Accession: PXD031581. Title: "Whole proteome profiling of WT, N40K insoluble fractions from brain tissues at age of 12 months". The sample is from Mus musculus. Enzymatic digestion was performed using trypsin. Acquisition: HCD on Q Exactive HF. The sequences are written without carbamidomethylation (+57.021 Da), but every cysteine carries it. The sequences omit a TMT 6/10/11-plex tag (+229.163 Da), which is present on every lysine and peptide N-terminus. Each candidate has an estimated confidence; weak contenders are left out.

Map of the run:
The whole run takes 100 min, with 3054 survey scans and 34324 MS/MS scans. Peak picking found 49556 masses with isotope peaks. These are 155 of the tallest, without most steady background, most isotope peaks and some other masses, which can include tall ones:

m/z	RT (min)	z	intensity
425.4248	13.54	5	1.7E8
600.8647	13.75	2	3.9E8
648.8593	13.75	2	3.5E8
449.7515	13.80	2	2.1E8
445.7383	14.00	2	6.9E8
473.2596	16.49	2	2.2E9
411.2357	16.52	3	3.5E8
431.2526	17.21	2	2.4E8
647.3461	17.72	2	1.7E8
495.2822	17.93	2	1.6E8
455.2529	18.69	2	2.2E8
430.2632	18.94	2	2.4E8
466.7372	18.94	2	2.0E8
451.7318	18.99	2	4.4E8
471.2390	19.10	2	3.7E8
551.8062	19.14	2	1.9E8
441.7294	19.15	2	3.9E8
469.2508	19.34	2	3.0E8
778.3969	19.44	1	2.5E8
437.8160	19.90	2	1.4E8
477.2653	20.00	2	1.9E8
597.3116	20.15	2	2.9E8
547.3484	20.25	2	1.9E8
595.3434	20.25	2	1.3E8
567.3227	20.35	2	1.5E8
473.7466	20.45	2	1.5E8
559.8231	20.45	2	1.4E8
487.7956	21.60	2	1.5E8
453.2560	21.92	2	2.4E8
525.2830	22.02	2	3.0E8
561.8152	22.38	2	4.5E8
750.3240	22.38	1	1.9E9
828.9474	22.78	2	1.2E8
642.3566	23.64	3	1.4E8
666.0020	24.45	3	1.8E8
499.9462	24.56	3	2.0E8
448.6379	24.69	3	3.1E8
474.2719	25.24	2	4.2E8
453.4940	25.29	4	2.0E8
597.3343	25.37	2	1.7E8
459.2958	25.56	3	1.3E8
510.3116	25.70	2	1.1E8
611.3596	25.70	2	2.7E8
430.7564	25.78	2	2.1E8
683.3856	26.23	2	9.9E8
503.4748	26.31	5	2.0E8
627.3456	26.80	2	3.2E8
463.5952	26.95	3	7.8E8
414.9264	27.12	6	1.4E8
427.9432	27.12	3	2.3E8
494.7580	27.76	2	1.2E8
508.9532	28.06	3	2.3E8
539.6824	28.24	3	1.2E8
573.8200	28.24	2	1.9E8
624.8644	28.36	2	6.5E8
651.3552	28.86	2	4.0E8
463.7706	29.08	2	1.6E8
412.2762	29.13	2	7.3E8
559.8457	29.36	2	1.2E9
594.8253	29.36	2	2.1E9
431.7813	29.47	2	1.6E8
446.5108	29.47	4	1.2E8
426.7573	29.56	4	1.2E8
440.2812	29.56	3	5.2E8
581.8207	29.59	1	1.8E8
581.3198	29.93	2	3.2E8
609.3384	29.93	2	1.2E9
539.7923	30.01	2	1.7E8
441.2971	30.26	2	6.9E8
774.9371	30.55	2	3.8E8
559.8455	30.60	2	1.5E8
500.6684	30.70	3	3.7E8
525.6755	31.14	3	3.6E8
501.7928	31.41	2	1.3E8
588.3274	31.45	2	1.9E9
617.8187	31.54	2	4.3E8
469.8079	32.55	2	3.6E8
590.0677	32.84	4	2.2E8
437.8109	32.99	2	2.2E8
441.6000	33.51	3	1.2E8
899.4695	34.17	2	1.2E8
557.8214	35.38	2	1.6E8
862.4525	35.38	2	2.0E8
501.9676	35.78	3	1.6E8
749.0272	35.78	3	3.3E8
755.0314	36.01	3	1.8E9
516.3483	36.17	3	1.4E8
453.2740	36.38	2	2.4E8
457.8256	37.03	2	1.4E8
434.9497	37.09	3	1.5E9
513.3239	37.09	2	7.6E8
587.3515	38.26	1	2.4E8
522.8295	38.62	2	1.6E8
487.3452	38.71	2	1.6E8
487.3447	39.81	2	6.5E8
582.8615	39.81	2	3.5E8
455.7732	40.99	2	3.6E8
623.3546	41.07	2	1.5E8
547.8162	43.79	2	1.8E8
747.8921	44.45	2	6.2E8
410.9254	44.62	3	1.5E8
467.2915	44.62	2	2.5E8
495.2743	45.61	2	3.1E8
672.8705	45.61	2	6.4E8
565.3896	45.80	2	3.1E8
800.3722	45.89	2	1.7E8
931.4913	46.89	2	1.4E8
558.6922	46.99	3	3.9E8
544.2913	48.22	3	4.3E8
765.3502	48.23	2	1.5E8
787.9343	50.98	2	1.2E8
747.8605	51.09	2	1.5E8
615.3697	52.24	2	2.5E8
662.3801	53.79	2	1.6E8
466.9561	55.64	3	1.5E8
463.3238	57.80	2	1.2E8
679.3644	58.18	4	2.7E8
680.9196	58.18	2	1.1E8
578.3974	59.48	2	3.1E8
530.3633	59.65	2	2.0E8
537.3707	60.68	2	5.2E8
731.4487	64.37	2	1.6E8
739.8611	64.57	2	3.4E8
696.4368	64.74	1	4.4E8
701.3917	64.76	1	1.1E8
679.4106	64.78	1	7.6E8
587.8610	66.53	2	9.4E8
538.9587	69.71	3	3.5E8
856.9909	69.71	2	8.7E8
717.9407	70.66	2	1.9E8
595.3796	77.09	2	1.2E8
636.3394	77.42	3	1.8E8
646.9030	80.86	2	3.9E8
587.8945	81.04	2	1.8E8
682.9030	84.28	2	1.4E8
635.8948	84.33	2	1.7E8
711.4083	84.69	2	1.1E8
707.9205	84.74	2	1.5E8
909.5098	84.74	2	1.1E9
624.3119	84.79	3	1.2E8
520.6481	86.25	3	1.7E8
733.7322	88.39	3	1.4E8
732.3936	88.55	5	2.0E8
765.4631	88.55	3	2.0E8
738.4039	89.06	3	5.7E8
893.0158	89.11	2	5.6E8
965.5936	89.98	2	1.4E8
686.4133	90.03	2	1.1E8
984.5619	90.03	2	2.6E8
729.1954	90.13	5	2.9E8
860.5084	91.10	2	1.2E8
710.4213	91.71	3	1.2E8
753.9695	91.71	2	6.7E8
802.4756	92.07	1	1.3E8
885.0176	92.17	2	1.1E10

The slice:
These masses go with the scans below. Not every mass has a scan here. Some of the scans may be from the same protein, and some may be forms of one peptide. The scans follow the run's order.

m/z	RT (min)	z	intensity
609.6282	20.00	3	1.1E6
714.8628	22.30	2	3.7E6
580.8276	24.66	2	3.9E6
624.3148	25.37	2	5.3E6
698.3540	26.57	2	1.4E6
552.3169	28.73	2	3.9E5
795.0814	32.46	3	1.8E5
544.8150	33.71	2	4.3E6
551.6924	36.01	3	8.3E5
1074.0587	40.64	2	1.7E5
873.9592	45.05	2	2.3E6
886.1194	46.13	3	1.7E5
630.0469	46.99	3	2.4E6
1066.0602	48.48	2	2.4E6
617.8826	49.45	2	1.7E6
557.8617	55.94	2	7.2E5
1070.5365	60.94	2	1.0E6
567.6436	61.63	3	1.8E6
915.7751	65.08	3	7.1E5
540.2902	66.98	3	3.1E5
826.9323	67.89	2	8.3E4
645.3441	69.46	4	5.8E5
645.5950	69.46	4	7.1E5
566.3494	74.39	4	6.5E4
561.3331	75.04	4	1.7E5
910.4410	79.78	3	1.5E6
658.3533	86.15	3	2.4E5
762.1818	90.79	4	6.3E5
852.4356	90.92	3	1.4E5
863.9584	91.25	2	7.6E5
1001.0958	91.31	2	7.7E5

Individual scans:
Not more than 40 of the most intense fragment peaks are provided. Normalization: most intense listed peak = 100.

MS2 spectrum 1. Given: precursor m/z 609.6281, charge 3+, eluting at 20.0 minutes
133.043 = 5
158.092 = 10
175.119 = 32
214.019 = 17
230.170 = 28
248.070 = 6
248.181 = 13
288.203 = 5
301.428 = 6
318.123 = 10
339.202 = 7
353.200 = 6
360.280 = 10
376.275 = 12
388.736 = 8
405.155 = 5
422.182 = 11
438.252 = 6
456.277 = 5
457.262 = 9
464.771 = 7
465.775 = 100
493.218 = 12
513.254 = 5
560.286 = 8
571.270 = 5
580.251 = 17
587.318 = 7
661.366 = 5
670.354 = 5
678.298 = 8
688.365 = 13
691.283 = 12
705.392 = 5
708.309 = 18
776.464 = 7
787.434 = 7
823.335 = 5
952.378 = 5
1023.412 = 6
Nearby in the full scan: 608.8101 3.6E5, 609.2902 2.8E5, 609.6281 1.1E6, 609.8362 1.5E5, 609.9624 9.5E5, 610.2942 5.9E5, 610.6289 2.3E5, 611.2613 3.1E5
Marked peaks:
- y1 +R, 175.12
- y3 +SC, 422.18
- y4 +A, 493.22
- y5 +S, 580.25
- y6 +Q, 708.31
- y7 +D, 823.34
- y8 +E, 952.38
- y9 +A, 1023.41
- b4, 705.39
- b4++, 353.20
- b6++ +VA, 438.25
- b8++ +ED, 560.29
- y1-NH3, 158.09
- y2-NH3, 318.12
- y3-NH3, 405.16
- y6-NH3, 691.28
- b2-NH3, 456.28
- b3-NH3, 587.32
- b4-NH3, 688.37
- b5-NH3, 787.43
- internal SC, 248.07
- imm. C(cam), 133.04
- cleaved tag, 230.17
Peptide: RSMTVAEDQSASCR [0.99]
Protein: Isoform 4 of Microtubule-associated protein 4 (Map4, P27546-4) (or a close relative)

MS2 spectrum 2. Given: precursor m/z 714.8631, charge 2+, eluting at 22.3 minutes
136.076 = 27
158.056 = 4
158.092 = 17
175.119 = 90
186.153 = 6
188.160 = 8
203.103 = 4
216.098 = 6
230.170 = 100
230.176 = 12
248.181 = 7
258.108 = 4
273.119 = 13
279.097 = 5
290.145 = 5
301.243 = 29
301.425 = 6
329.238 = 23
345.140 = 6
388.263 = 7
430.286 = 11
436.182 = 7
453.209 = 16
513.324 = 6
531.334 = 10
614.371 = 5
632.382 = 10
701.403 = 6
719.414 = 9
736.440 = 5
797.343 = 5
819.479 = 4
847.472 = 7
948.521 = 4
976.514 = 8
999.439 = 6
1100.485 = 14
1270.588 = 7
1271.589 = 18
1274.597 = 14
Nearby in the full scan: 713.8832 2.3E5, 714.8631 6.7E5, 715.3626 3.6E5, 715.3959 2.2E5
Marked peaks:
- y1 +R, 175.12
- y2 +D, 290.15
- y3 +Y, 453.21
- y6 +SQE, 797.34
- y8 +TT, 999.44
- y9 +T, 1100.49
- b1 +V, 329.24
- b2 +T, 430.29
- b3 +T, 531.33
- b4 +T, 632.38
- b5 +S, 719.41
- b6 +Q, 847.47
- b7 +E, 976.51
- y1-NH3, 158.09
- y2-NH3, 273.12
- y3-NH3, 436.18
- b3-H2O, 513.32
- b4-H2O, 614.37
- b5-H2O, 701.40
- a1, 301.24
- a6, 819.48
- a7, 948.52
- internal TT, 203.10
- internal SQ, 216.10
- internal QE, 258.11
- internal YD, 279.10
- internal SQE, 345.14
- imm. Y, 136.08
- cleaved tag, 230.17
Peptide: VTTTSQEYDR [0.99]
Protein: Cyclin-G-associated kinase (Gak, Q99KY4)

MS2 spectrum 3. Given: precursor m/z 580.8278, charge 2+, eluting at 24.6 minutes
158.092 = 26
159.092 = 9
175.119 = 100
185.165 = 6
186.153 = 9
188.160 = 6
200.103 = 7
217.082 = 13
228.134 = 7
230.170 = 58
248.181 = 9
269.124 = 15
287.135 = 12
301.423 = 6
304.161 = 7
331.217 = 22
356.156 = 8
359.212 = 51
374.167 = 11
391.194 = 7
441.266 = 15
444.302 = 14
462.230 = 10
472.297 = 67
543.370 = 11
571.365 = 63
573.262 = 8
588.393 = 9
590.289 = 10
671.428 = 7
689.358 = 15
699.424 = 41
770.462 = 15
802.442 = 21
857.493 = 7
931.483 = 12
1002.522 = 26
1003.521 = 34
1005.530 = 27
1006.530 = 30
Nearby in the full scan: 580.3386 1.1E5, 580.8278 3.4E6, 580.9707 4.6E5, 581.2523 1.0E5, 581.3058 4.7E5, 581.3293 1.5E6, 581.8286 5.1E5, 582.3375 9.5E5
Marked peaks:
- y1 +R, 175.12
- y2 +E, 304.16
- y3 +S, 391.19
- y4 +A, 462.23
- y5 +Q, 590.29
- y6 +V, 689.36
- y7 +L, 802.44
- b1 +E, 359.21
- b2 +L, 472.30
- b3 +V, 571.37
- b4 +Q, 699.42
- b5 +A, 770.46
- b6 +S, 857.49
- y1-NH3, 158.09
- y2-NH3, 287.14
- y3-NH3, 374.17
- y5-NH3, 573.26
- a1, 331.22
- a2, 444.30
- a3, 543.37
- a4, 671.43
- internal QA, 200.10
- internal SE, 217.08
- internal VQ, 228.13
- cleaved tag, 230.17
Peptide: ELVQASER [0.99]
Protein: Serine/threonine-protein kinase MRCK alpha (Cdc42bpa, Q3UU96)

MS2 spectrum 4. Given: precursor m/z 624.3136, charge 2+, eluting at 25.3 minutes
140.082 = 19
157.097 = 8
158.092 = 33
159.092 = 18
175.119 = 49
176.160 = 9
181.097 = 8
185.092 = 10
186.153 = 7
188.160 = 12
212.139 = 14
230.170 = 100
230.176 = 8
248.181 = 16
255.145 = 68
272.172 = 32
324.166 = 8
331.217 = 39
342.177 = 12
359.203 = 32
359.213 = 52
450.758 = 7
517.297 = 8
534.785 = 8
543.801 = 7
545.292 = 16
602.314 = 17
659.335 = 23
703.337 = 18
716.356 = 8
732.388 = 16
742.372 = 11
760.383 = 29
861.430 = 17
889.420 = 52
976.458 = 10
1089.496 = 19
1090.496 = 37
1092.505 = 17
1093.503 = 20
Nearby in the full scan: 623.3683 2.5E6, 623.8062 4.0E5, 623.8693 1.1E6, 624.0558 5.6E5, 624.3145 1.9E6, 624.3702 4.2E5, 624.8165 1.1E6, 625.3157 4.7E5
Marked peaks:
- y1 +R, 175.12
- y2 +P, 272.17
- y3 +S, 359.20
- y7, 703.34
- b1 +E, 359.21
- b2 +W, 545.29
- b3 +G, 602.31
- b4 +G, 659.34
- b5 +T, 760.38
- b6 +E, 889.42
- b7 +S, 976.46
- y1-NH3, 158.09
- y2-NH3, 255.15
- y3-NH3, 342.18
- b5-H2O, 742.37
- a1, 331.22
- a2, 517.30
- a5, 732.39
- a6, 861.43
- internal SP-CO, 157.10
- internal SP, 185.09
- imm. W, 159.09
- cleaved tag, 230.17
Peptide: EWGGTESPR [0.99]
Protein: non-specific serine/threonine protein kinase (Lmtk3, A0A3B2WCD2)

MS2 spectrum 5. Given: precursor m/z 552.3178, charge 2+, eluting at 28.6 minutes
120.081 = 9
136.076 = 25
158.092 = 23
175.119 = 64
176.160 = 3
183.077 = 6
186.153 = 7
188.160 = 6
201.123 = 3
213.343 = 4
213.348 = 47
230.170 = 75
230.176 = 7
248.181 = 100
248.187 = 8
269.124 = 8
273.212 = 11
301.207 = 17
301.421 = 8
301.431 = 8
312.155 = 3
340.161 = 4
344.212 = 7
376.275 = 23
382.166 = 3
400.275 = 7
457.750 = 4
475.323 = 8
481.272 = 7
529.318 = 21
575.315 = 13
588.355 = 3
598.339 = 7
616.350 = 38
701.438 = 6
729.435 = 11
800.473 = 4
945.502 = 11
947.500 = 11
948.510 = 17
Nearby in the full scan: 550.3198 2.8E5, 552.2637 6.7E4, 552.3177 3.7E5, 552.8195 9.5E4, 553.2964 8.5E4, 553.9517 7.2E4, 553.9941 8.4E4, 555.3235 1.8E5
Marked peaks:
- y1 +R, 175.12
- y5, 575.32
- b1 +A, 301.21
- b2 +V, 400.28
- b3 +E, 529.32
- b4 +S, 616.35
- b5 +L, 729.44
- b6 +A, 800.47
- y1-NH3, 158.09
- b4-H2O, 598.34
- a1, 273.21
- a4, 588.36
- a5, 701.44
- cleaved tag, 230.17
Peptide: AVESLAER [0.99]
Protein: CDK5 regulatory subunit-associated protein 2 (Cdk5rap2, Q8K389)

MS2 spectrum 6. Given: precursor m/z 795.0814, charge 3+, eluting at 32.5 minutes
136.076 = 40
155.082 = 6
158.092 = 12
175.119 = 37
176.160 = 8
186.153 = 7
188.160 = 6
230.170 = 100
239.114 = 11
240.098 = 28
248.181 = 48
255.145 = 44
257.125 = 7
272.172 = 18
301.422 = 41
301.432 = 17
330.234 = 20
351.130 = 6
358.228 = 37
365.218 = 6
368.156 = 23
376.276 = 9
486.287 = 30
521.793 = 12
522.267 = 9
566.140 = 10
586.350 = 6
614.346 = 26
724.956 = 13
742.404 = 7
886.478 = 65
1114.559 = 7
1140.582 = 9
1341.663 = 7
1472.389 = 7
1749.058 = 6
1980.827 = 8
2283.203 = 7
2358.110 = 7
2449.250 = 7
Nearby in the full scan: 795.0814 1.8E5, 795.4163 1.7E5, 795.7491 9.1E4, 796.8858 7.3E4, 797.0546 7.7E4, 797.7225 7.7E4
Marked peaks:
- y1 +R, 175.12
- y2 +P, 272.17
- y4 +SY, 522.27
- y8, 886.48
- y9++ +R, 521.79
- b1 +Q, 358.23
- b2 +Q, 486.29
- b3 +Q, 614.35
- b4 +Q, 742.40
- b9, 1341.66
- y1-NH3, 158.09
- y2-NH3, 255.15
- y10-NH3, 1140.58
- a1, 330.23
- a3, 586.35
- internal PG, 155.08
- internal QQ, 257.13
- internal PGPL, 365.22
- imm. Y, 136.08
- cleaved tag, 230.17
Peptide: QQQQQQEVDRPGPLSYPR [0.99]
Protein: Ataxin-3 (Atxn3, Q9CVD2)

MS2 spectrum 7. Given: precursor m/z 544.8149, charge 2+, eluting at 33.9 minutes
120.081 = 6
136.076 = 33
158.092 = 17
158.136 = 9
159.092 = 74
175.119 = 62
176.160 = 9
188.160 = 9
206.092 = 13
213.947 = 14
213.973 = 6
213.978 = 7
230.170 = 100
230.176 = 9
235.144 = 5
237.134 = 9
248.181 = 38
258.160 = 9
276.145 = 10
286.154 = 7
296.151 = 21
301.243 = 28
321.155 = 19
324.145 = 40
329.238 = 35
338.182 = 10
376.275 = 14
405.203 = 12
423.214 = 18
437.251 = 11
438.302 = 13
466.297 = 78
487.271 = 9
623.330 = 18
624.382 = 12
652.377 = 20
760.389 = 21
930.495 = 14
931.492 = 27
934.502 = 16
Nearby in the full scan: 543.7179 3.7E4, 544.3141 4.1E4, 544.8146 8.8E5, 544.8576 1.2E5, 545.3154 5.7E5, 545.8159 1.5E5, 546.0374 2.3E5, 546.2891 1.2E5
Marked peaks: none made
Peptide: no peptide assigned

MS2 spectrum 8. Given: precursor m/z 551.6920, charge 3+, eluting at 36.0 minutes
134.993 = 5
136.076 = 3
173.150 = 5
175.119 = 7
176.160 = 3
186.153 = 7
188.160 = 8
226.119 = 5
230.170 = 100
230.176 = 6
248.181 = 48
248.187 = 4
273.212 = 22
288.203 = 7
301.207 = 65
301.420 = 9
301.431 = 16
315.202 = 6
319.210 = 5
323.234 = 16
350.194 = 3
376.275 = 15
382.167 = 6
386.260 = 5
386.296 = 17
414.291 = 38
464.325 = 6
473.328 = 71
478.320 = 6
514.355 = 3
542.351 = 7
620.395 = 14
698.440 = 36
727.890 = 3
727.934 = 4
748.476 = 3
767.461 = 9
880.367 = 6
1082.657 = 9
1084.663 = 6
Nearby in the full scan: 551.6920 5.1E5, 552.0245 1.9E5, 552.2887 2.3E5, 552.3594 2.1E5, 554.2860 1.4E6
Marked peaks:
- y1 +K, 376.28
- y2 +P, 473.33
- y4 +PQ, 698.44
- y7++ +PSK, 620.40
- b1 +A, 301.21
- b2 +I, 414.29
- b5++ +PSK, 478.32
- a1, 273.21
- a2, 386.30
- internal PQ, 226.12
- internal PSK, 542.35
- internal PSKPQ, 767.46
- cleaved tag, 230.17
Peptide: AIPSKPQPK [0.98]
Protein: Msx2-interacting protein (Spen, Q62504)

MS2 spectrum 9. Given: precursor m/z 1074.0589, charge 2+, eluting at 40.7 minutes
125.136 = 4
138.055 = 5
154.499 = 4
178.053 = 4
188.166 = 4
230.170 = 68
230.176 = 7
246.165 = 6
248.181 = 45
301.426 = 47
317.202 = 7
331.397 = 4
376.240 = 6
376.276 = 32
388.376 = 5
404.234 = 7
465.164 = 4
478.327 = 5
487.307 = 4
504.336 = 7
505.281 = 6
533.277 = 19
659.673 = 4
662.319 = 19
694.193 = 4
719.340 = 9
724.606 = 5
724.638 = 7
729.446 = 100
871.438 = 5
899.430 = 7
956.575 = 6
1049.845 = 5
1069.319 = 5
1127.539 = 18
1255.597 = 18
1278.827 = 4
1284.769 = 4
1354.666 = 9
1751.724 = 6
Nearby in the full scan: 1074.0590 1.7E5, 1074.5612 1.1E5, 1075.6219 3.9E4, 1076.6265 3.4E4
Marked peaks:
- y1 +K, 376.28
- y2 +Q, 504.34
- y4 +PQ, 729.45
- y6 +QV, 956.58
- b1 +S, 317.20
- b2 +S, 404.23
- b3 +E, 533.28
- b4 +E, 662.32
- b5 +G, 719.34
- y2-NH3, 487.31
- b7-CH4SO, 899.43
- b9-CH4SO, 1127.54
- b10-CH4SO, 1255.60
- b11-CH4SO, 1354.67
- a2, 376.24
- a3, 505.28
- cleaved tag, 230.17
Peptide: SSEEGPM[Oxidation]LDQVPQQK [0.99]
Protein: Isoform 4 of Microtubule-associated protein 4 (Map4, P27546-4) (or a close relative)

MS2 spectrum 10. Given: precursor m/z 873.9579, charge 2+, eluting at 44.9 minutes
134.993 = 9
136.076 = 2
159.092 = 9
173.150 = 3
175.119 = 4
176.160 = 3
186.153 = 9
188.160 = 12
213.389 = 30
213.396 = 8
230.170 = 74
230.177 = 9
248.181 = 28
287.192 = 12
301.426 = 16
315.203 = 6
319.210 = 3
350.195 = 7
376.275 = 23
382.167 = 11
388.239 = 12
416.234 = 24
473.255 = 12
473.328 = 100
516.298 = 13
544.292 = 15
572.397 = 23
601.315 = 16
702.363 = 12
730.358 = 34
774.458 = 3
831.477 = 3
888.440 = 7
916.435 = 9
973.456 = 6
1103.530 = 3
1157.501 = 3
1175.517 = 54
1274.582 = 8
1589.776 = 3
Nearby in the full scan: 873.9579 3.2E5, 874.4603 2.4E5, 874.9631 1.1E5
Marked peaks:
- y1 +K, 376.28
- y2 +P, 473.33
- y3 +V, 572.40
- y5 +SD, 774.46
- y6 +G, 831.48
- b1 +G, 287.19
- b2 +E, 416.23
- b3 +G, 473.26
- b4 +A, 544.29
- b5 +G, 601.32
- b6 +E, 730.36
- b7 +W, 916.44
- b8 +G, 973.46
- b10 +SD, 1175.52
- b11 +V, 1274.58
- b10-H2O, 1157.50
- a2, 388.24
- a4, 516.30
- a6, 702.36
- a7, 888.44
- imm. W, 159.09
- cleaved tag, 230.17
Peptide: GEGAGEWGSDVPK [0.99]
Protein: non-specific serine/threonine protein kinase (Lmtk3, A0A3B2WCD2)

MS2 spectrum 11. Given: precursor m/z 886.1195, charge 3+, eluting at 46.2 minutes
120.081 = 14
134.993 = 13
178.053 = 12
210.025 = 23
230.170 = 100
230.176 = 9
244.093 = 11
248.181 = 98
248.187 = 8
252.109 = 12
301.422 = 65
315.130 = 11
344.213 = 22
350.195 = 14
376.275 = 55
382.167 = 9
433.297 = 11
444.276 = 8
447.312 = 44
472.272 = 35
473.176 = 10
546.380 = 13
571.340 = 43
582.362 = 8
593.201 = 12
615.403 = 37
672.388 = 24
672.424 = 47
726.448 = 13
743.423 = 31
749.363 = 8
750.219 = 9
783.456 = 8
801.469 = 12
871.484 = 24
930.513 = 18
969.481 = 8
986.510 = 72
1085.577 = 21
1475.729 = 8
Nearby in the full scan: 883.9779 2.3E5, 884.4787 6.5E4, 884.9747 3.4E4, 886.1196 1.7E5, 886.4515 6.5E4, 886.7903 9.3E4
Marked peaks:
- y1 +K, 376.28
- y2 +A, 447.31
- y4 +PA, 615.40
- y5 +G, 672.42
- y6 +E, 801.47
- y7 +E, 930.51
- b1 +N, 344.21
- b2 +Q, 472.27
- b3 +V, 571.34
- b4 +T, 672.39
- b5 +A, 743.42
- b6 +Q, 871.48
- b7 +D, 986.51
- b8 +V, 1085.58
- b11 +FQD, 1475.73
- y6-H2O, 783.46
- b7-NH3, 969.48
- a2, 444.28
- internal QD, 244.09
- internal NH, 252.11
- internal AQD, 315.13
- imm. F, 120.08
- cleaved tag, 230.17
Peptide: NQVTAQDVFQDNHEEGPAAK [0.99]
Protein: X-ray repair cross-complementing protein 5 (Xrcc5, P27641)

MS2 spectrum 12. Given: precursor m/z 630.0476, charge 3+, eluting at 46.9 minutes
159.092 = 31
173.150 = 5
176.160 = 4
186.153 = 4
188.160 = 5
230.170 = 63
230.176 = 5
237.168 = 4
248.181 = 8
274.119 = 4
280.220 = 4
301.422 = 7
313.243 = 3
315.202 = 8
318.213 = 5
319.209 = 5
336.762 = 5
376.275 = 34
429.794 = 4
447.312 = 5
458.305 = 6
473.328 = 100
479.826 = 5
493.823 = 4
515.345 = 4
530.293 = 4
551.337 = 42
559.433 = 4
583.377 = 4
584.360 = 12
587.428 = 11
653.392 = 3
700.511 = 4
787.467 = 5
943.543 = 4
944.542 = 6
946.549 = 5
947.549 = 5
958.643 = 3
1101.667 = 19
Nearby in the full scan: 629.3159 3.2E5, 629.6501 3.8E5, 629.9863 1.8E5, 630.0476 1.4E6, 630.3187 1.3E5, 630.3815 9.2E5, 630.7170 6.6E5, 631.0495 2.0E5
Marked peaks:
- y1 +K, 376.28
- y2 +P, 473.33
- y2++, 237.17
- y4 +WQ, 787.47
- b1 +K, 587.43
- b2 +L, 700.51
- b4++ +TG, 429.79
- b5++ +G, 458.31
- b6++ +A, 493.82
- b7 +N[Deamidated], 1101.67
- b7++, 551.34
- y3-H2O, 583.38
- y3-NH3, 584.36
- a1, 559.43
- imm. W, 159.09
- cleaved tag, 230.17
Peptide: KLTGGAN[Deamidated]WQPK [0.99]
Protein: Clathrin coat assembly protein AP180 (Snap91, Q61548)

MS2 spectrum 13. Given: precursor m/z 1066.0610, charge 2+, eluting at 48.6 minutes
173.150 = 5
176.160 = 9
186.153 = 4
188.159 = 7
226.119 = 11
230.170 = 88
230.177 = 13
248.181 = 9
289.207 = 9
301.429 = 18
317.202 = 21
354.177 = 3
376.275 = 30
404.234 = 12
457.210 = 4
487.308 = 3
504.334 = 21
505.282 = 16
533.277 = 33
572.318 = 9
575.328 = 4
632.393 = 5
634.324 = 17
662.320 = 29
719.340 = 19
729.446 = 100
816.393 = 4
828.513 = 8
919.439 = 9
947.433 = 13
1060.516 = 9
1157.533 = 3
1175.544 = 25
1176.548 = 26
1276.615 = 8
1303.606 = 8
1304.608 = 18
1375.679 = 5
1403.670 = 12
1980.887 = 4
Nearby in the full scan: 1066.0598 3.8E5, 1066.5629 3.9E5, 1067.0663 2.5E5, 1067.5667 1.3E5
Relative to scan 9, the neutral mass is about 16.00 Da lighter. The peaks in common include scan 9's b1, b2, b3, b4, b5, y1, y2 and y4.
Marked peaks:
- y1 +K, 376.28
- y2 +Q, 504.33
- y3 +Q, 632.39
- y4 +P, 729.45
- y5 +V, 828.51
- b1 +S, 317.20
- b2 +S, 404.23
- b3 +E, 533.28
- b4 +E, 662.32
- b5 +G, 719.34
- b6 +P, 816.39
- b7 +M, 947.43
- b8 +L, 1060.52
- b9 +D, 1175.54
- b10 +Q, 1303.61
- y2-NH3, 487.31
- b9-H2O, 1157.53
- a1, 289.21
- a3, 505.28
- a4, 634.32
- a7, 919.44
- internal PQ, 226.12
- internal PQQ, 354.18
- internal PMLD, 457.21
- cleaved tag, 230.17
- b9 isotope, 1176.55
Peptide: SSEEGPMLDQVPQQK [0.99]
Protein: Isoform 4 of Microtubule-associated protein 4 (Map4, P27546-4) (or a close relative)

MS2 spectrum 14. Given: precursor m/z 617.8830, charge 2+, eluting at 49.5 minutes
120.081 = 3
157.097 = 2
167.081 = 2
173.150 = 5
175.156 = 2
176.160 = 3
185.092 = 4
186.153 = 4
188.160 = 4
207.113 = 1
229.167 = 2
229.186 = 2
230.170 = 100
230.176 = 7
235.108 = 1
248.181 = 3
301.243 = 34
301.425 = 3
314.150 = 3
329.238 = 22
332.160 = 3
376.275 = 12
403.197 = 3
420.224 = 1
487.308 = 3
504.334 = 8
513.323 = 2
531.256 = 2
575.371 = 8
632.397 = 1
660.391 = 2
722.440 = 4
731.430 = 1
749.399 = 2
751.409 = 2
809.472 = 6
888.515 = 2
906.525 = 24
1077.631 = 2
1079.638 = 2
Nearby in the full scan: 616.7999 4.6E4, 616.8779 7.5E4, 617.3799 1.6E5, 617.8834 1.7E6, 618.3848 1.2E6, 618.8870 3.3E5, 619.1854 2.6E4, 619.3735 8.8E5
Marked peaks:
- y1 +K, 376.28
- y2 +Q, 504.33
- y3 +A, 575.37
- y4 +F, 722.44
- y5 +S, 809.47
- y6 +P, 906.53
- b1 +V, 329.24
- b3 +PS, 513.32
- b4 +F, 660.39
- b5 +A, 731.43
- y2-NH3, 487.31
- y6-H2O, 888.52
- a1, 301.24
- a4, 632.40
- internal PS-CO, 157.10
- internal PS-H2O, 167.08
- internal PS, 185.09
- internal SF-CO, 207.11
- internal SF, 235.11
- internal PSF-H2O, 314.15
- internal PSF, 332.16
- internal PSFA, 403.20
- internal PSFAQ, 531.26
- imm. F, 120.08
- cleaved tag, 230.17
Peptide: VPSFAQK [0.99]
Protein: Cyclin-G-associated kinase (Gak, Q99KY4)

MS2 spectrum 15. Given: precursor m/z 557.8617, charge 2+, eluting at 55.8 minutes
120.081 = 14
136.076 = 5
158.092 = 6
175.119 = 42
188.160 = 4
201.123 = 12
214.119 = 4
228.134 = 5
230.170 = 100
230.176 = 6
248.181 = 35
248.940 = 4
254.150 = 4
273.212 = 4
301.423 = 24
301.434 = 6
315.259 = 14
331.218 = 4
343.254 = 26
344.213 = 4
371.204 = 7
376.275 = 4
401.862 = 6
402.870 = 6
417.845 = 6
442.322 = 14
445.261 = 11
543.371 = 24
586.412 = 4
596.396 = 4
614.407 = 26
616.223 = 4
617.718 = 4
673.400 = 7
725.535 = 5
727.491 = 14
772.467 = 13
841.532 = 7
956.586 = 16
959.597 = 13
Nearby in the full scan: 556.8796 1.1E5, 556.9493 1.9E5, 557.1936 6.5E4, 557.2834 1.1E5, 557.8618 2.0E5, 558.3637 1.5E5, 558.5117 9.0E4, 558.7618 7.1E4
Marked peaks:
- y1 +R, 175.12
- y6, 673.40
- y7 +V, 772.47
- b1 +I, 343.25
- b2 +V, 442.32
- b3 +T, 543.37
- b4 +A, 614.41
- b5 +L, 727.49
- b6 +N, 841.53
- y1-NH3, 158.09
- y3-NH3, 371.20
- b4-H2O, 596.40
- a1, 315.26
- a4, 586.41
- cleaved tag, 230.17
Peptide: IVTALNVR [0.99]
Protein: WD repeat-containing protein 46 (Wdr46, Q9Z0H1)

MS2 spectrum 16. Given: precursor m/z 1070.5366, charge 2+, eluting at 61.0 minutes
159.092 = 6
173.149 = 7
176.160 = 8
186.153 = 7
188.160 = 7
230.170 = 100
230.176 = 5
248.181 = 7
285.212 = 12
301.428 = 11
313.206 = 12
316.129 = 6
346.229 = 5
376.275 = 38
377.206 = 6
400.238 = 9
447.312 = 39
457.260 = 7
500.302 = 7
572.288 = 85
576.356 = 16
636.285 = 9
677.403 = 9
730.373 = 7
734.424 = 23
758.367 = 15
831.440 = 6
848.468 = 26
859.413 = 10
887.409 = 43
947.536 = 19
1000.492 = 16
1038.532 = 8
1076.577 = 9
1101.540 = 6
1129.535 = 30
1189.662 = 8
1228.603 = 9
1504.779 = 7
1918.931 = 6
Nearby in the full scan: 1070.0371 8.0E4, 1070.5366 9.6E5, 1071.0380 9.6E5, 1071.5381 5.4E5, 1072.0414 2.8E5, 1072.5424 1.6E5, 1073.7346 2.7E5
Marked peaks:
- y1 +K, 376.28
- y2 +A, 447.31
- y3 +E, 576.36
- y4 +T, 677.40
- y5 +G, 734.42
- y6 +N, 848.47
- y7 +V, 947.54
- y8 +E, 1076.58
- y9 +L, 1189.66
- y11 +WE, 1504.78
- b1 +M[Oxidation], 377.21
- b4 +SGD, 636.29
- y6-NH3, 831.44
- b2-CH4SO, 400.24
- b3-CH4SO, 457.26
- b4-CH4SO, 572.29
- b5-CH4SO, 758.37
- b6-CH4SO, 887.41
- b7-CH4SO, 1000.49
- b8-CH4SO, 1129.54
- b9-CH4SO, 1228.60
- parent-CH4SO++, 1038.53
- imm. W, 159.09
- cleaved tag, 230.17
Peptide: M[Oxidation]SGDWELEVNGTEAK [0.99]
Protein: Complement component 1 Q subcomponent-binding protein, mitochondrial (C1qbp, O35658)

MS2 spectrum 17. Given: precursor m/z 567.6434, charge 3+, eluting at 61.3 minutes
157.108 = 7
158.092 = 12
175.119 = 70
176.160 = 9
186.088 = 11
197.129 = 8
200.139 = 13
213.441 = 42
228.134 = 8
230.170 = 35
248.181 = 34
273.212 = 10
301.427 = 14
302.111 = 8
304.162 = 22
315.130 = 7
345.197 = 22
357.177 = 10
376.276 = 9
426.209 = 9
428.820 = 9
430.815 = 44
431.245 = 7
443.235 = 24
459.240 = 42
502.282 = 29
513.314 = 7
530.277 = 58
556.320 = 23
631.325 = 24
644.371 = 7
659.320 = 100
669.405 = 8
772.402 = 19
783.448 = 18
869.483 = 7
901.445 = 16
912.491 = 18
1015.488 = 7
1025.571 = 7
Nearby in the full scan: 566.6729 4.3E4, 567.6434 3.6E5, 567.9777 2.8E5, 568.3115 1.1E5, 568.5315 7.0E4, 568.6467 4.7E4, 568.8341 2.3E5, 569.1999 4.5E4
Marked peaks:
- y1 +R, 175.12
- y2 +E, 304.16
- b1 +D, 345.20
- b2 +N, 459.24
- b3 +A, 530.28
- b4 +E, 659.32
- b5 +L, 772.40
- b6 +E, 901.45
- b7 +N, 1015.49
- y1-H2O, 157.11
- y1-NH3, 158.09
- y3-NH3, 443.24
- y4-NH3, 556.32
- y5-NH3, 669.41
- y6-NH3, 783.45
- y7-NH3, 912.49
- y8-NH3, 1025.57
- a2, 431.25
- a3, 502.28
- a4, 631.33
- internal NA, 186.09
- internal NL-CO, 200.14
- internal NL, 228.13
- internal NAE, 315.13
- internal LEN, 357.18
- cleaved tag, 230.17
Peptide: DNAELENLIRER [0.99]

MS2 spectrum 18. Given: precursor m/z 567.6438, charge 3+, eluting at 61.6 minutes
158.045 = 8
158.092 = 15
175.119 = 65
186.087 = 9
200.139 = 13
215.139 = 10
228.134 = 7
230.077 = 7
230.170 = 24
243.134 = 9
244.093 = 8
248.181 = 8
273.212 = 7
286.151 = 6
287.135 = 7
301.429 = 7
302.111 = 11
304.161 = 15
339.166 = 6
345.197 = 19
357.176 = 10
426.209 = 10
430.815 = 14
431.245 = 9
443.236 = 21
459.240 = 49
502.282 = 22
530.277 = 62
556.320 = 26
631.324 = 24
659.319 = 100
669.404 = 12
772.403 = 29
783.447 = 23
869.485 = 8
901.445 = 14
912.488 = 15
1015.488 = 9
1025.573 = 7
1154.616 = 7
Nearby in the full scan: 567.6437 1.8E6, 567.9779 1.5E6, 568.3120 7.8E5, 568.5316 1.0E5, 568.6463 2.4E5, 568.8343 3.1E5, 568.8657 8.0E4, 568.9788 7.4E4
The same precursor as scan 17 and at about the same time. The peaks in common include scan 17's b2, b3, b4, b5, b6, b7, y1 and y2.
Marked peaks:
- y1 +R, 175.12
- y2 +E, 304.16
- b1 +D, 345.20
- b2 +N, 459.24
- b3 +A, 530.28
- b4 +E, 659.32
- b5 +L, 772.40
- b6 +E, 901.45
- b7 +N, 1015.49
- y1-NH3, 158.09
- y2-H2O, 286.15
- y2-NH3, 287.14
- y3-NH3, 443.24
- y4-NH3, 556.32
- y5-NH3, 669.40
- y6-NH3, 783.45
- y7-NH3, 912.49
- y8-NH3, 1025.57
- y9-NH3, 1154.62
- a2, 431.25
- a3, 502.28
- a4, 631.32
- internal NA, 186.09
- internal NL-CO, 200.14
- internal EL-CO, 215.14
- internal NL, 228.13
- internal EL, 243.13
- internal EN, 244.09
- internal LEN-H2O, 339.17
- internal LEN, 357.18
- cleaved tag, 230.17
Peptide: DNAELENLIRER [0.99]

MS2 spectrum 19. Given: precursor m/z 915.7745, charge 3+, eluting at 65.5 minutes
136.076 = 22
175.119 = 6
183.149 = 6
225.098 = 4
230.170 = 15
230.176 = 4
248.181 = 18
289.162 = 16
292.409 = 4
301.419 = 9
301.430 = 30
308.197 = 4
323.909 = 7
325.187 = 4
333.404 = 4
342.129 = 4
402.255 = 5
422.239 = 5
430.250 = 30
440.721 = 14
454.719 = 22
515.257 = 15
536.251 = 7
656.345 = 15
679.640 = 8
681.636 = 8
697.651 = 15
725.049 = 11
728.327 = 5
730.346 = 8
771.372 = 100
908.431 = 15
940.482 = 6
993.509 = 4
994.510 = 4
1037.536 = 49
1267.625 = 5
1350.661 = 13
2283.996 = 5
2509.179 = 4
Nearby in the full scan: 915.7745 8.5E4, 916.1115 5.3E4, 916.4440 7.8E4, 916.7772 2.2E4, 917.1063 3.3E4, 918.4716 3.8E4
Marked peaks:
- y1 +R, 175.12
- y2 +N, 289.16
- y4 +PE, 515.26
- y6 +NT, 730.35
- y8 +PL, 940.48
- y9 +P, 1037.54
- y11 +TE, 1267.63
- b2 +AE, 430.25
- b4 +PE, 656.35
- b5 +D, 771.37
- b6 +H, 908.43
- b6++, 454.72
- b7++ +Y, 536.25
- y12-CH4SO, 1350.66
- a2, 402.26
- internal PPL, 308.20
- internal PLN, 325.19
- internal PED, 342.13
- internal PPLN, 422.24
- imm. Y, 136.08
- cleaved tag, 230.17
Peptide: AEPEDHYFLM[Oxidation]TEPPLNTPENR [0.99]
Protein: Actin-related protein 3B (Actr3b, Q641P0)

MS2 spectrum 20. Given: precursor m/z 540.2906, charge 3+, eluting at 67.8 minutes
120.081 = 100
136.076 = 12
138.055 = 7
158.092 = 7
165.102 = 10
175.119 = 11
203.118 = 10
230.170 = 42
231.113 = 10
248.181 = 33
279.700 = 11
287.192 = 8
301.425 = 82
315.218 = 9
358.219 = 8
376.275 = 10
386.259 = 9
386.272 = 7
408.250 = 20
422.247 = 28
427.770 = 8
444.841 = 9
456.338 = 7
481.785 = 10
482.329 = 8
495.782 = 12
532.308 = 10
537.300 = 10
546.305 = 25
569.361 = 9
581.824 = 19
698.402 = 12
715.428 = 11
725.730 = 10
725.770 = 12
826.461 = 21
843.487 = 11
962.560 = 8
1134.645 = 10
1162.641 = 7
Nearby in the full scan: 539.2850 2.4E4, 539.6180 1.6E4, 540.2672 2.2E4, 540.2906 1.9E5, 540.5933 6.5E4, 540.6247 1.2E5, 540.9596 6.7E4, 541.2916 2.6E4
Marked peaks:
- y1 +R, 175.12
- b1 +R, 386.27
- b4 +ISE, 715.43
- b4++, 358.22
- b5 +Q, 843.49
- b5++, 422.25
- b6++ +F, 495.78
- y1-NH3, 158.09
- b2-NH3, 482.33
- b3-NH3, 569.36
- b4-NH3, 698.40
- b5-NH3, 826.46
- imm. F, 120.08
- cleaved tag, 230.17
Peptide: RISEQFSAM[Oxidation]FR as its M+2 isotope [0.99]
Protein: Tubulin beta-6 chain (Tubb6, Q922F4)

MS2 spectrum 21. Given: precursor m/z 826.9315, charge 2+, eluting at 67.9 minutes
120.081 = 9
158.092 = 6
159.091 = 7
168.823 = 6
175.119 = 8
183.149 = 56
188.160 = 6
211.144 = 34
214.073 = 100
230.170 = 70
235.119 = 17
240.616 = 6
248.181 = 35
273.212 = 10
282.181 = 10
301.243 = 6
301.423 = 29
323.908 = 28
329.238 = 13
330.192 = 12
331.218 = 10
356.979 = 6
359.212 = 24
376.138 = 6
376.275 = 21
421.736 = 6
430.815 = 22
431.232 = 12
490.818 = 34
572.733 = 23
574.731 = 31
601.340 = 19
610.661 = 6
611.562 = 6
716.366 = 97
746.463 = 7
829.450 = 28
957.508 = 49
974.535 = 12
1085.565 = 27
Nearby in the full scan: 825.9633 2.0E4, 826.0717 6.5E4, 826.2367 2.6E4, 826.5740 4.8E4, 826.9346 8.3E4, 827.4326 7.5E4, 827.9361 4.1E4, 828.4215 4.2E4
Marked peaks:
- y4, 431.23
- b1 +E, 359.21
- b3 +LE, 601.34
- b4 +D, 716.37
- b5 +I, 829.45
- b6 +Q, 957.51
- b7 +Q, 1085.57
- a1, 331.22
- internal PLA, 282.18
- cleaved tag, 230.17
Peptide: ELEDIQQHPLAM [0.99]
Protein: Isoform 4 of Calmodulin-binding transcription activator 1 (Camta1, A2A891-4) (or a close relative)

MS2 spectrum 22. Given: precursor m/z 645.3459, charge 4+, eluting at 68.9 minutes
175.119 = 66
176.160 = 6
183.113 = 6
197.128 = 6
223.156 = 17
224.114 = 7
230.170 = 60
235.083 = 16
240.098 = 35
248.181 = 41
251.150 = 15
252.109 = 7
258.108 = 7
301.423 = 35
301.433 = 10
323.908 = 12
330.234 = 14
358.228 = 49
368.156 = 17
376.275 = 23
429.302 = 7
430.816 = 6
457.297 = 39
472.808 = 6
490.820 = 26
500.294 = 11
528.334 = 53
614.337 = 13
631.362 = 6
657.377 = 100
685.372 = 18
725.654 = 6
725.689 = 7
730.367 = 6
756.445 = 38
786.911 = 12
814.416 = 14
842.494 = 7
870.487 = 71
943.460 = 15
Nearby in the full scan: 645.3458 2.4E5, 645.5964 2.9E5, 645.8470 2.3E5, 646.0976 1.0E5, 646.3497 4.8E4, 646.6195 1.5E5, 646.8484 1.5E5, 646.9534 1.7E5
Marked peaks:
- y1 +R, 175.12
- y5, 631.36
- b1 +Q, 358.23
- b2 +V, 457.30
- b3 +A, 528.33
- b4 +E, 657.38
- b5 +V, 756.45
- b6 +N, 870.49
- y4-NH3, 500.29
- y5-NH3, 614.34
- y6-NH3, 685.37
- y7-NH3, 814.42
- y8-NH3, 943.46
- a1, 330.23
- a2, 429.30
- a6, 842.49
- internal HL-CO, 223.16
- internal NH-CO, 224.11
- internal EQ-H2O, 240.10
- internal HL, 251.15
- internal NH, 252.11
- internal EQ, 258.11
- cleaved tag, 230.17
Peptide: QVAEVNHLEQQLEEANSVRR [0.90]
Protein: Serine/threonine-protein kinase MRCK alpha (Cdc42bpa, Q3UU96)

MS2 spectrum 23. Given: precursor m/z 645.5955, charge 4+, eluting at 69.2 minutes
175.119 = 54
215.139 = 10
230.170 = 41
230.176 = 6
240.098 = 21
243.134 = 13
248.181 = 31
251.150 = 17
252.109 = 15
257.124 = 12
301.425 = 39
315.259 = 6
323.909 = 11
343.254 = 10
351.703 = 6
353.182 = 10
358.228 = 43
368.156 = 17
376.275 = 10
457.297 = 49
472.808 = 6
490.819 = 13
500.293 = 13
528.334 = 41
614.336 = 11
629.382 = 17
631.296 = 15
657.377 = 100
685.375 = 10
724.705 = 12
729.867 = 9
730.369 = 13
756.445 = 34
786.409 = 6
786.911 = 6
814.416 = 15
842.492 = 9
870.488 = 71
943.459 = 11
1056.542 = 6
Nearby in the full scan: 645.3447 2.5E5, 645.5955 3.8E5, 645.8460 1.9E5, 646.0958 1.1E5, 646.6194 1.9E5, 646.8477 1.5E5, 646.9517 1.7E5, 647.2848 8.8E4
Marked peaks:
- y1 +R, 175.12
- y6++, 351.70
- y12++, 729.87
- y13++ +L, 786.41
- b1 +Q, 358.23
- b2 +V, 457.30
- b3 +A, 528.33
- b4 +E, 657.38
- b5 +V, 756.45
- b6 +N, 870.49
- y4-NH3, 500.29
- y5-NH3, 614.34
- y6-NH3, 685.38
- y7-NH3, 814.42
- y8-NH3, 943.46
- y9-NH3, 1056.54
- a4, 629.38
- a6, 842.49
- internal LE-CO, 215.14
- internal LE, 243.13
- internal HL, 251.15
- internal NH, 252.11
- internal QQ, 257.12
- cleaved tag, 230.17
- y12++ isotope, 730.37
- y13++ isotope, 786.91
Peptide: QVAEVNHLEQQLEEANSVRR as its M+1 isotope [0.99]
Protein: Serine/threonine-protein kinase MRCK alpha (Cdc42bpa, Q3UU96)

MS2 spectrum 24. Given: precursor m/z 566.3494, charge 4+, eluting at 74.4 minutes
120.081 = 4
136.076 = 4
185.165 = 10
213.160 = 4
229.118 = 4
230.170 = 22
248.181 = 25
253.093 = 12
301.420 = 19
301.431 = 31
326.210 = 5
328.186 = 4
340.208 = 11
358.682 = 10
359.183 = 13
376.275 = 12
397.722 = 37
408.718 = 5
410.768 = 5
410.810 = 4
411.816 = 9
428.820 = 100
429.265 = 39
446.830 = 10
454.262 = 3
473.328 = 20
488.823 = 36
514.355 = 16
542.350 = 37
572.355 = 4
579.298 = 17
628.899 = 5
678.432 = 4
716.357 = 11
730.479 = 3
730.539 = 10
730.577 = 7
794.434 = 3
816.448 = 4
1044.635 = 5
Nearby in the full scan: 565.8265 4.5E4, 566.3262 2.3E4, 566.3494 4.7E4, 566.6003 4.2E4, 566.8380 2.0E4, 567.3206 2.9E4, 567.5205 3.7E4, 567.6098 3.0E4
Marked peaks:
- y1 +K, 376.28
- y2 +P, 473.33
- y8, 1044.64
- y9++ +V, 572.36
- y10++ +L, 628.90
- y11++ +V, 678.43
- b2 +AQ, 429.27
- b3 +I, 542.35
- b4++ +H, 340.21
- b5 +D, 794.43
- b5++, 397.72
- b6++ +L, 454.26
- a3, 514.36
- internal DLV, 328.19
- cleaved tag, 230.17
Peptide: AQIHDLVLVGGSTRIPK [0.99]
Protein: Heat shock 70 kDa protein 1A (Hspa1a, Q61696) (or a close relative)

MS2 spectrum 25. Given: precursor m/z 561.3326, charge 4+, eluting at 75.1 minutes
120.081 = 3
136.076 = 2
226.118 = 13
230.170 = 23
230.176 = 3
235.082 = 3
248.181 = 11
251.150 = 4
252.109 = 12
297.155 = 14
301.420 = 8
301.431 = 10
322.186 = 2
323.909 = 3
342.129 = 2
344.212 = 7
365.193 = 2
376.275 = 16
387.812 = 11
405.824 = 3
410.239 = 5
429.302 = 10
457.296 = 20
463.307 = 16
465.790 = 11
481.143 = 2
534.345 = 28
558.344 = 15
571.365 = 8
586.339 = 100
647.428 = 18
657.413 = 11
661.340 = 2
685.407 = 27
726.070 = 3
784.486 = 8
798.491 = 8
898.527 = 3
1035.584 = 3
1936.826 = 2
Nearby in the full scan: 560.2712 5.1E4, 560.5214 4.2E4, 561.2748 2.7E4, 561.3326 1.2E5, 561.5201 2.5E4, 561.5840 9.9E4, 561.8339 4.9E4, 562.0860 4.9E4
Marked peaks:
- y1 +K, 376.28
- y2 +S, 463.31
- y3 +A, 534.35
- y4 +L, 647.43
- y5 +H, 784.49
- y6 +N, 898.53
- y7 +H, 1035.58
- b2 +GG, 344.21
- b3 +L, 457.30
- b4 +E, 586.34
- b5 +V, 685.41
- b6 +L, 798.49
- a3, 429.30
- a4, 558.34
- a5, 657.41
- internal PQ, 226.12
- internal LH, 251.15
- internal HN, 252.11
- internal PQA, 297.16
- internal ALH, 322.19
- internal LHN, 365.19
- internal LPQA, 410.24
- internal PQALHN, 661.34
- cleaved tag, 230.17
Peptide: GGLEVLPQALHNHLASK [0.99]
Protein: Protoporphyrinogen oxidase (Ppox, P51175)

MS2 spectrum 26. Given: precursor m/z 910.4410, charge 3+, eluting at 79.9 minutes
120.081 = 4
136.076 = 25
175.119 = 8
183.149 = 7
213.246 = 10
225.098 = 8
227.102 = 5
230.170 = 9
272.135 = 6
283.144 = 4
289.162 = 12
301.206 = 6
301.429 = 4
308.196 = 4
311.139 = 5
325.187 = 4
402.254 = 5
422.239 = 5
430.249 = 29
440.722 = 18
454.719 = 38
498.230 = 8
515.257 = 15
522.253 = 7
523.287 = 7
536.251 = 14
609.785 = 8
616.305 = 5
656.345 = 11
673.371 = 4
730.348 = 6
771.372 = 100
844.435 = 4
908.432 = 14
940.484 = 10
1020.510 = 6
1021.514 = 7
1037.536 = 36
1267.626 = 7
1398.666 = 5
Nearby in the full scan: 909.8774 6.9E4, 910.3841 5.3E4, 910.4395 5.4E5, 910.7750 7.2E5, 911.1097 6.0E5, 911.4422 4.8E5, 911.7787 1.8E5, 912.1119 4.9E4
Compared with scan 19, this peptide measures about 16.00 Da lighter. Shared peaks include that scan's b7++, y1, y2, y4, y6, y8, y9 and y11.
Marked peaks:
- y1 +R, 175.12
- y2 +N, 289.16
- y4 +PE, 515.26
- y5 +T, 616.31
- y6 +N, 730.35
- y8 +PL, 940.48
- y9 +P, 1037.54
- y11 +TE, 1267.63
- y12 +M, 1398.67
- b1 +A, 301.21
- b2 +E, 430.25
- b4 +PE, 656.35
- b5 +D, 771.37
- b6 +H, 908.43
- b6++, 454.72
- b7++ +Y, 536.25
- b8++ +F, 609.79
- y2-NH3, 272.14
- y4-NH3, 498.23
- y9-NH3, 1020.51
- a2, 402.25
- internal EP, 227.10
- internal YF-CO, 283.14
- internal PPL, 308.20
- internal YF, 311.14
- internal PLN, 325.19
- internal PPLN, 422.24
- internal PPLNT, 523.29
- imm. F, 120.08
- imm. Y, 136.08
- cleaved tag, 230.17
- y9-NH3 isotope, 1021.51
Peptide: AEPEDHYFLMTEPPLNTPENR [0.99]
Protein: Actin-related protein 3B (Actr3b, Q641P0)

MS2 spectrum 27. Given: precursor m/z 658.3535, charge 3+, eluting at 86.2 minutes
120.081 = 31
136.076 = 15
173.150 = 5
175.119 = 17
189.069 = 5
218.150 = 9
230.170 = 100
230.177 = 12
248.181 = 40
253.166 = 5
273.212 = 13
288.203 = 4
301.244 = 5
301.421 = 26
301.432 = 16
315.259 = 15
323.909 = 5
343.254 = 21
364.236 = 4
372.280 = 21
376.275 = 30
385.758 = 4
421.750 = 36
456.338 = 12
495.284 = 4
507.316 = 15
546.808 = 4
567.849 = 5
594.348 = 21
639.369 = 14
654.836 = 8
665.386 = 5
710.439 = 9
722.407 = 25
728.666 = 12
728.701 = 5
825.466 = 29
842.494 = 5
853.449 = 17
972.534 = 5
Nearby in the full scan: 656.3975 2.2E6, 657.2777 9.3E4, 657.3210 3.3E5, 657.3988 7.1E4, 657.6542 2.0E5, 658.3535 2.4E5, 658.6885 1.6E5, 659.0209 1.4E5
Marked peaks:
- y1 +K, 376.28
- y2 +M, 507.32
- y3 +S, 594.35
- y4 +A, 665.39
- y5 +G, 722.41
- y6 +M, 853.45
- b1 +I, 343.25
- b2 +L, 456.34
- b4++ +RD, 364.24
- b5 +D, 842.49
- b5++, 421.75
- b6++ +F, 495.28
- b9++ +MMG, 654.84
- b4-NH3, 710.44
- b5-NH3, 825.47
- b6-NH3, 972.53
- a1, 315.26
- internal MG, 189.07
- imm. F, 120.08
- cleaved tag, 230.17
Peptide: ILRDDFMMGASMK [0.99]
Protein: RRP15-like protein (Rrp15, Q9CYX7)

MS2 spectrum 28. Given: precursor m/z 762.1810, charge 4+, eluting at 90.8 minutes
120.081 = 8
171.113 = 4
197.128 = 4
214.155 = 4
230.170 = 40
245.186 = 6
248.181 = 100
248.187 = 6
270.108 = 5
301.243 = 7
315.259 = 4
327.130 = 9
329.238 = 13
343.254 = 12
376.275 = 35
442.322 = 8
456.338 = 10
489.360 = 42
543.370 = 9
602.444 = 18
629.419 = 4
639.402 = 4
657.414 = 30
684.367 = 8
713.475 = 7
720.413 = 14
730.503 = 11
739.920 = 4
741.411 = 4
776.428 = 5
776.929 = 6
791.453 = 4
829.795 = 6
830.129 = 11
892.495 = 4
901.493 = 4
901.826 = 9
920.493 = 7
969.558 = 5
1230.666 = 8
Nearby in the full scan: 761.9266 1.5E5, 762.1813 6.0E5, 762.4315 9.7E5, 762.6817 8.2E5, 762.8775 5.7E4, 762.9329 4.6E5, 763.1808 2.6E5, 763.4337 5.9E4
Marked peaks:
- y1 +K, 376.28
- y2 +L, 489.36
- y2++, 245.19
- y3 +I, 602.44
- y4 +Q, 730.50
- b1 +L, 343.25
- b2 +I, 456.34
- b3 +S, 543.37
- b4 +N, 657.41
- b7 +PTN, 969.56
- b9 +FN, 1230.67
- b10++ +H, 684.37
- b12++ +IA, 776.43
- y4-NH3, 713.48
- b4-H2O, 639.40
- a1, 315.26
- a4, 629.42
- internal GI, 171.11
- internal PGD, 270.11
- internal GPGD, 327.13
- imm. F, 120.08
- cleaved tag, 230.17
- b12++ isotope, 776.93
Peptide: LISNPTNFNHIAHMGPGDGIQILK [0.90]
Protein: Serine/threonine-protein kinase MRCK alpha (Cdc42bpa, Q3UU96)

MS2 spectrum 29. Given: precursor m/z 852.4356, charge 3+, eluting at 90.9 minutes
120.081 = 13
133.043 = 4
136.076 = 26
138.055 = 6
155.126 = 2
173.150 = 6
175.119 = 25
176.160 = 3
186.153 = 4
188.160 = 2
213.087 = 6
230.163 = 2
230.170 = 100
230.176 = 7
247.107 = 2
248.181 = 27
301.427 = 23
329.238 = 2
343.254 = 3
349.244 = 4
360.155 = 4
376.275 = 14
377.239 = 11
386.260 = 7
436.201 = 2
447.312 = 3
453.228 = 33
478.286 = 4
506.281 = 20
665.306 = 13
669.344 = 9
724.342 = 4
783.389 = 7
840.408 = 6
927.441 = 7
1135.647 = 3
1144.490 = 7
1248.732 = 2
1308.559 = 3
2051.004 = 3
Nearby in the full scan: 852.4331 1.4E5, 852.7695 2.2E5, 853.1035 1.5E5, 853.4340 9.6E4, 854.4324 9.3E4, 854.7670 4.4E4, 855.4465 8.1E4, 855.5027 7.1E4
Marked peaks:
- y1 +R, 175.12
- y3 +FM, 453.23
- y5 +PD, 665.31
- y7 +LK, 1135.65
- y8 +L, 1248.73
- b1 +F, 377.24
- b2 +E, 506.28
- b3 +Y, 669.34
- b4 +N, 783.39
- b5 +G, 840.41
- b6 +S, 927.44
- b8 +CG, 1144.49
- y3-NH3, 436.20
- a1, 349.24
- a2, 478.29
- internal PD, 213.09
- internal PDF, 360.16
- imm. F, 120.08
- imm. C(cam), 133.04
- imm. Y, 136.08
- cleaved tag, 230.17
Peptide: FEYNGSCGYLLKPDFMR [0.99]
Protein: 1-phosphatidylinositol 4,5-bisphosphate phosphodiesterase (Plcb4, Q91UZ1)

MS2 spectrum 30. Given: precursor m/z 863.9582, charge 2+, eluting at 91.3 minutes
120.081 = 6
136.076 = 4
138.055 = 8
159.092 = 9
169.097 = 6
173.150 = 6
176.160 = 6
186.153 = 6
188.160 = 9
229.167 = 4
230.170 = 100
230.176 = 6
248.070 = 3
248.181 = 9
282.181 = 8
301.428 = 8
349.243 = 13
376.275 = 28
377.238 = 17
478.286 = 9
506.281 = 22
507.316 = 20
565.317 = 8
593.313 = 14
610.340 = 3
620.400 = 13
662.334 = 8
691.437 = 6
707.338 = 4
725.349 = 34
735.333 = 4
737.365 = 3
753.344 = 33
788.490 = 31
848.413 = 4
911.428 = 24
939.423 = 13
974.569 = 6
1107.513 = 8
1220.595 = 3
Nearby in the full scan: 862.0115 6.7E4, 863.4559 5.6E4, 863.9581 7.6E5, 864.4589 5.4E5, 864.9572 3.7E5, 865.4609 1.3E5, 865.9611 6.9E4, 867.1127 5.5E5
Marked peaks:
- y1 +K, 376.28
- y2 +M, 507.32
- y3 +L, 620.40
- y4 +A, 691.44
- y5 +P, 788.49
- y6 +W, 974.57
- b1 +F, 377.24
- b2 +E, 506.28
- b3 +S, 593.31
- b4 +C, 753.34
- b5 +W, 939.42
- b7 +PA, 1107.51
- b8 +L, 1220.60
- b4-H2O, 735.33
- a1, 349.24
- a2, 478.29
- a3, 565.32
- a4, 725.35
- a5, 911.43
- internal PA, 169.10
- internal SC, 248.07
- internal PAL, 282.18
- imm. F, 120.08
- imm. W, 159.09
- cleaved tag, 230.17
Peptide: FESCWPALMK [0.99]
Protein: Intraflagellar transport protein 22 homolog (Ift22, Q9DAI2)

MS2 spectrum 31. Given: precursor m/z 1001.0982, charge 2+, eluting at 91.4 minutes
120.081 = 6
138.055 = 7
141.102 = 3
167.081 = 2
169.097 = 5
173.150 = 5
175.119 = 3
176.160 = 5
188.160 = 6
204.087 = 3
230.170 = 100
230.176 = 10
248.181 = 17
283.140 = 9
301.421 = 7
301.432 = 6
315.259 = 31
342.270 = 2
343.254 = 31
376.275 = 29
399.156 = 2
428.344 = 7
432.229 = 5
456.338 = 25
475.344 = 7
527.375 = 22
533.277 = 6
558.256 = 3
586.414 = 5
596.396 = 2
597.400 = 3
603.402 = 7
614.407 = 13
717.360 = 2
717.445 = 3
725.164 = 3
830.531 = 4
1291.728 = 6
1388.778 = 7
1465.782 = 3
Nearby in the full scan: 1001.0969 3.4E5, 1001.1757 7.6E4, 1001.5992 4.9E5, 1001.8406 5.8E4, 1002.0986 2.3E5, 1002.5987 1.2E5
Marked peaks:
- y1 +K, 376.28
- y2 +V, 475.34
- y3 +Q, 603.40
- y4 +N, 717.45
- y5 +L, 830.53
- b1 +I, 343.25
- b2 +L, 456.34
- b3 +A, 527.38
- b4 +S, 614.41
- b4-H2O, 596.40
- a1, 315.26
- a2, 428.34
- a4, 586.41
- internal PPSFE, 558.26
- imm. F, 120.08
- cleaved tag, 230.17
Peptide: ILASPPSFELNQVK [0.99]
Protein: Contactin-5 (Cntn5, P68500)

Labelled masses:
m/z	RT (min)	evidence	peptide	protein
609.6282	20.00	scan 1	RSMTVAEDQSASCR	Map4 (or a close relative)
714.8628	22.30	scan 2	VTTTSQEYDR	Gak
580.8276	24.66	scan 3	ELVQASER	Cdc42bpa
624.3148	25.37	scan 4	EWGGTESPR	Lmtk3
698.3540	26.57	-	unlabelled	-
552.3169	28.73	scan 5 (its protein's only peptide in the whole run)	AVESLAER	Cdk5rap2 (rests on one peptide)
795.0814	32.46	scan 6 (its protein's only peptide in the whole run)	QQQQQQEVDRPGPLSYPR	Atxn3 (rests on one peptide)
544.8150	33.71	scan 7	unlabelled	-
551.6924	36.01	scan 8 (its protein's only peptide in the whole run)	AIPSKPQPK	Spen (rests on one peptide)
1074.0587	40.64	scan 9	SSEEGPM[Oxidation]LDQVPQQK	Map4 (or a close relative)
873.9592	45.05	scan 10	GEGAGEWGSDVPK	Lmtk3
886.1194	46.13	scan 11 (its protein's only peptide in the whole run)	NQVTAQDVFQDNHEEGPAAK	Xrcc5 (rests on one peptide)
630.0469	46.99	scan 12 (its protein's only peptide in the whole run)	KLTGGAN[Deamidated]WQPK	Snap91 (rests on one peptide)
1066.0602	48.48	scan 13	SSEEGPMLDQVPQQK	Map4 (or a close relative)
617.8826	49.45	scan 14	VPSFAQK	Gak
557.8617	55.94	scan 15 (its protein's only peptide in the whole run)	IVTALNVR	Wdr46 (rests on one peptide)
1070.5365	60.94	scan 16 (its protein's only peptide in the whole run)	M[Oxidation]SGDWELEVNGTEAK	C1qbp (rests on one peptide)
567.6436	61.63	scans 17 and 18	DNAELENLIRER	-
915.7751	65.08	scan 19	AEPEDHYFLM[Oxidation]TEPPLNTPENR	Actr3b
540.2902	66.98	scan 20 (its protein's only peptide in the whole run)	RISEQFSAM[Oxidation]FR as its M+2 isotope	Tubb6 (rests on one peptide)
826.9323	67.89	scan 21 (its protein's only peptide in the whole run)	ELEDIQQHPLAM	Camta1 (or a close relative) (rests on one peptide)
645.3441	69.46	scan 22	QVAEVNHLEQQLEEANSVRR	Cdc42bpa
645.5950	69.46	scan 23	QVAEVNHLEQQLEEANSVRR as its M+1 isotope	Cdc42bpa
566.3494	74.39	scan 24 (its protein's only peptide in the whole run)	AQIHDLVLVGGSTRIPK	Hspa1a (or a close relative) (rests on one peptide)
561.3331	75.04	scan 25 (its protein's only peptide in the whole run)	GGLEVLPQALHNHLASK	Ppox (rests on one peptide)
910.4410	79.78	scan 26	AEPEDHYFLMTEPPLNTPENR	Actr3b
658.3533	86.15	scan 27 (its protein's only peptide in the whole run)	ILRDDFMMGASMK	Rrp15 (rests on one peptide)
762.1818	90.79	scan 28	LISNPTNFNHIAHMGPGDGIQILK	Cdc42bpa
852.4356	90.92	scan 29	FEYNGSCGYLLKPDFMR	Plcb4
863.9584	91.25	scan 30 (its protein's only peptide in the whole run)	FESCWPALMK	Ift22 (rests on one peptide)
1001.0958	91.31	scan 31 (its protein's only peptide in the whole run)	ILASPPSFELNQVK	Cntn5 (rests on one peptide)

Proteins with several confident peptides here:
- Scans 1, 9 and 13: 2 peptides of Isoform 4 of Microtubule-associated protein 4 (Map4, P27546-4). These scans cover residues 276-290 and 351-364 of its 902 residues. Each could also come from a close relative.
- Scans 2 and 14: 2 peptides of Cyclin-G-associated kinase (Gak, Q99KY4). These scans cover residues 606-615 and 1161-1167 of its 1305 residues.
- Scans 3, 22, 23 and 28: 3 peptides of Serine/threonine-protein kinase MRCK alpha (Cdc42bpa, Q3UU96). These scans cover residues 502-521, 550-557 and 1557-1580 of its 1719 residues.
- Scans 4 and 10: 2 peptides of non-specific serine/threonine protein kinase (Lmtk3, A0A3B2WCD2). These scans cover residues 911-923 and 1013-1021 of its 1446 residues.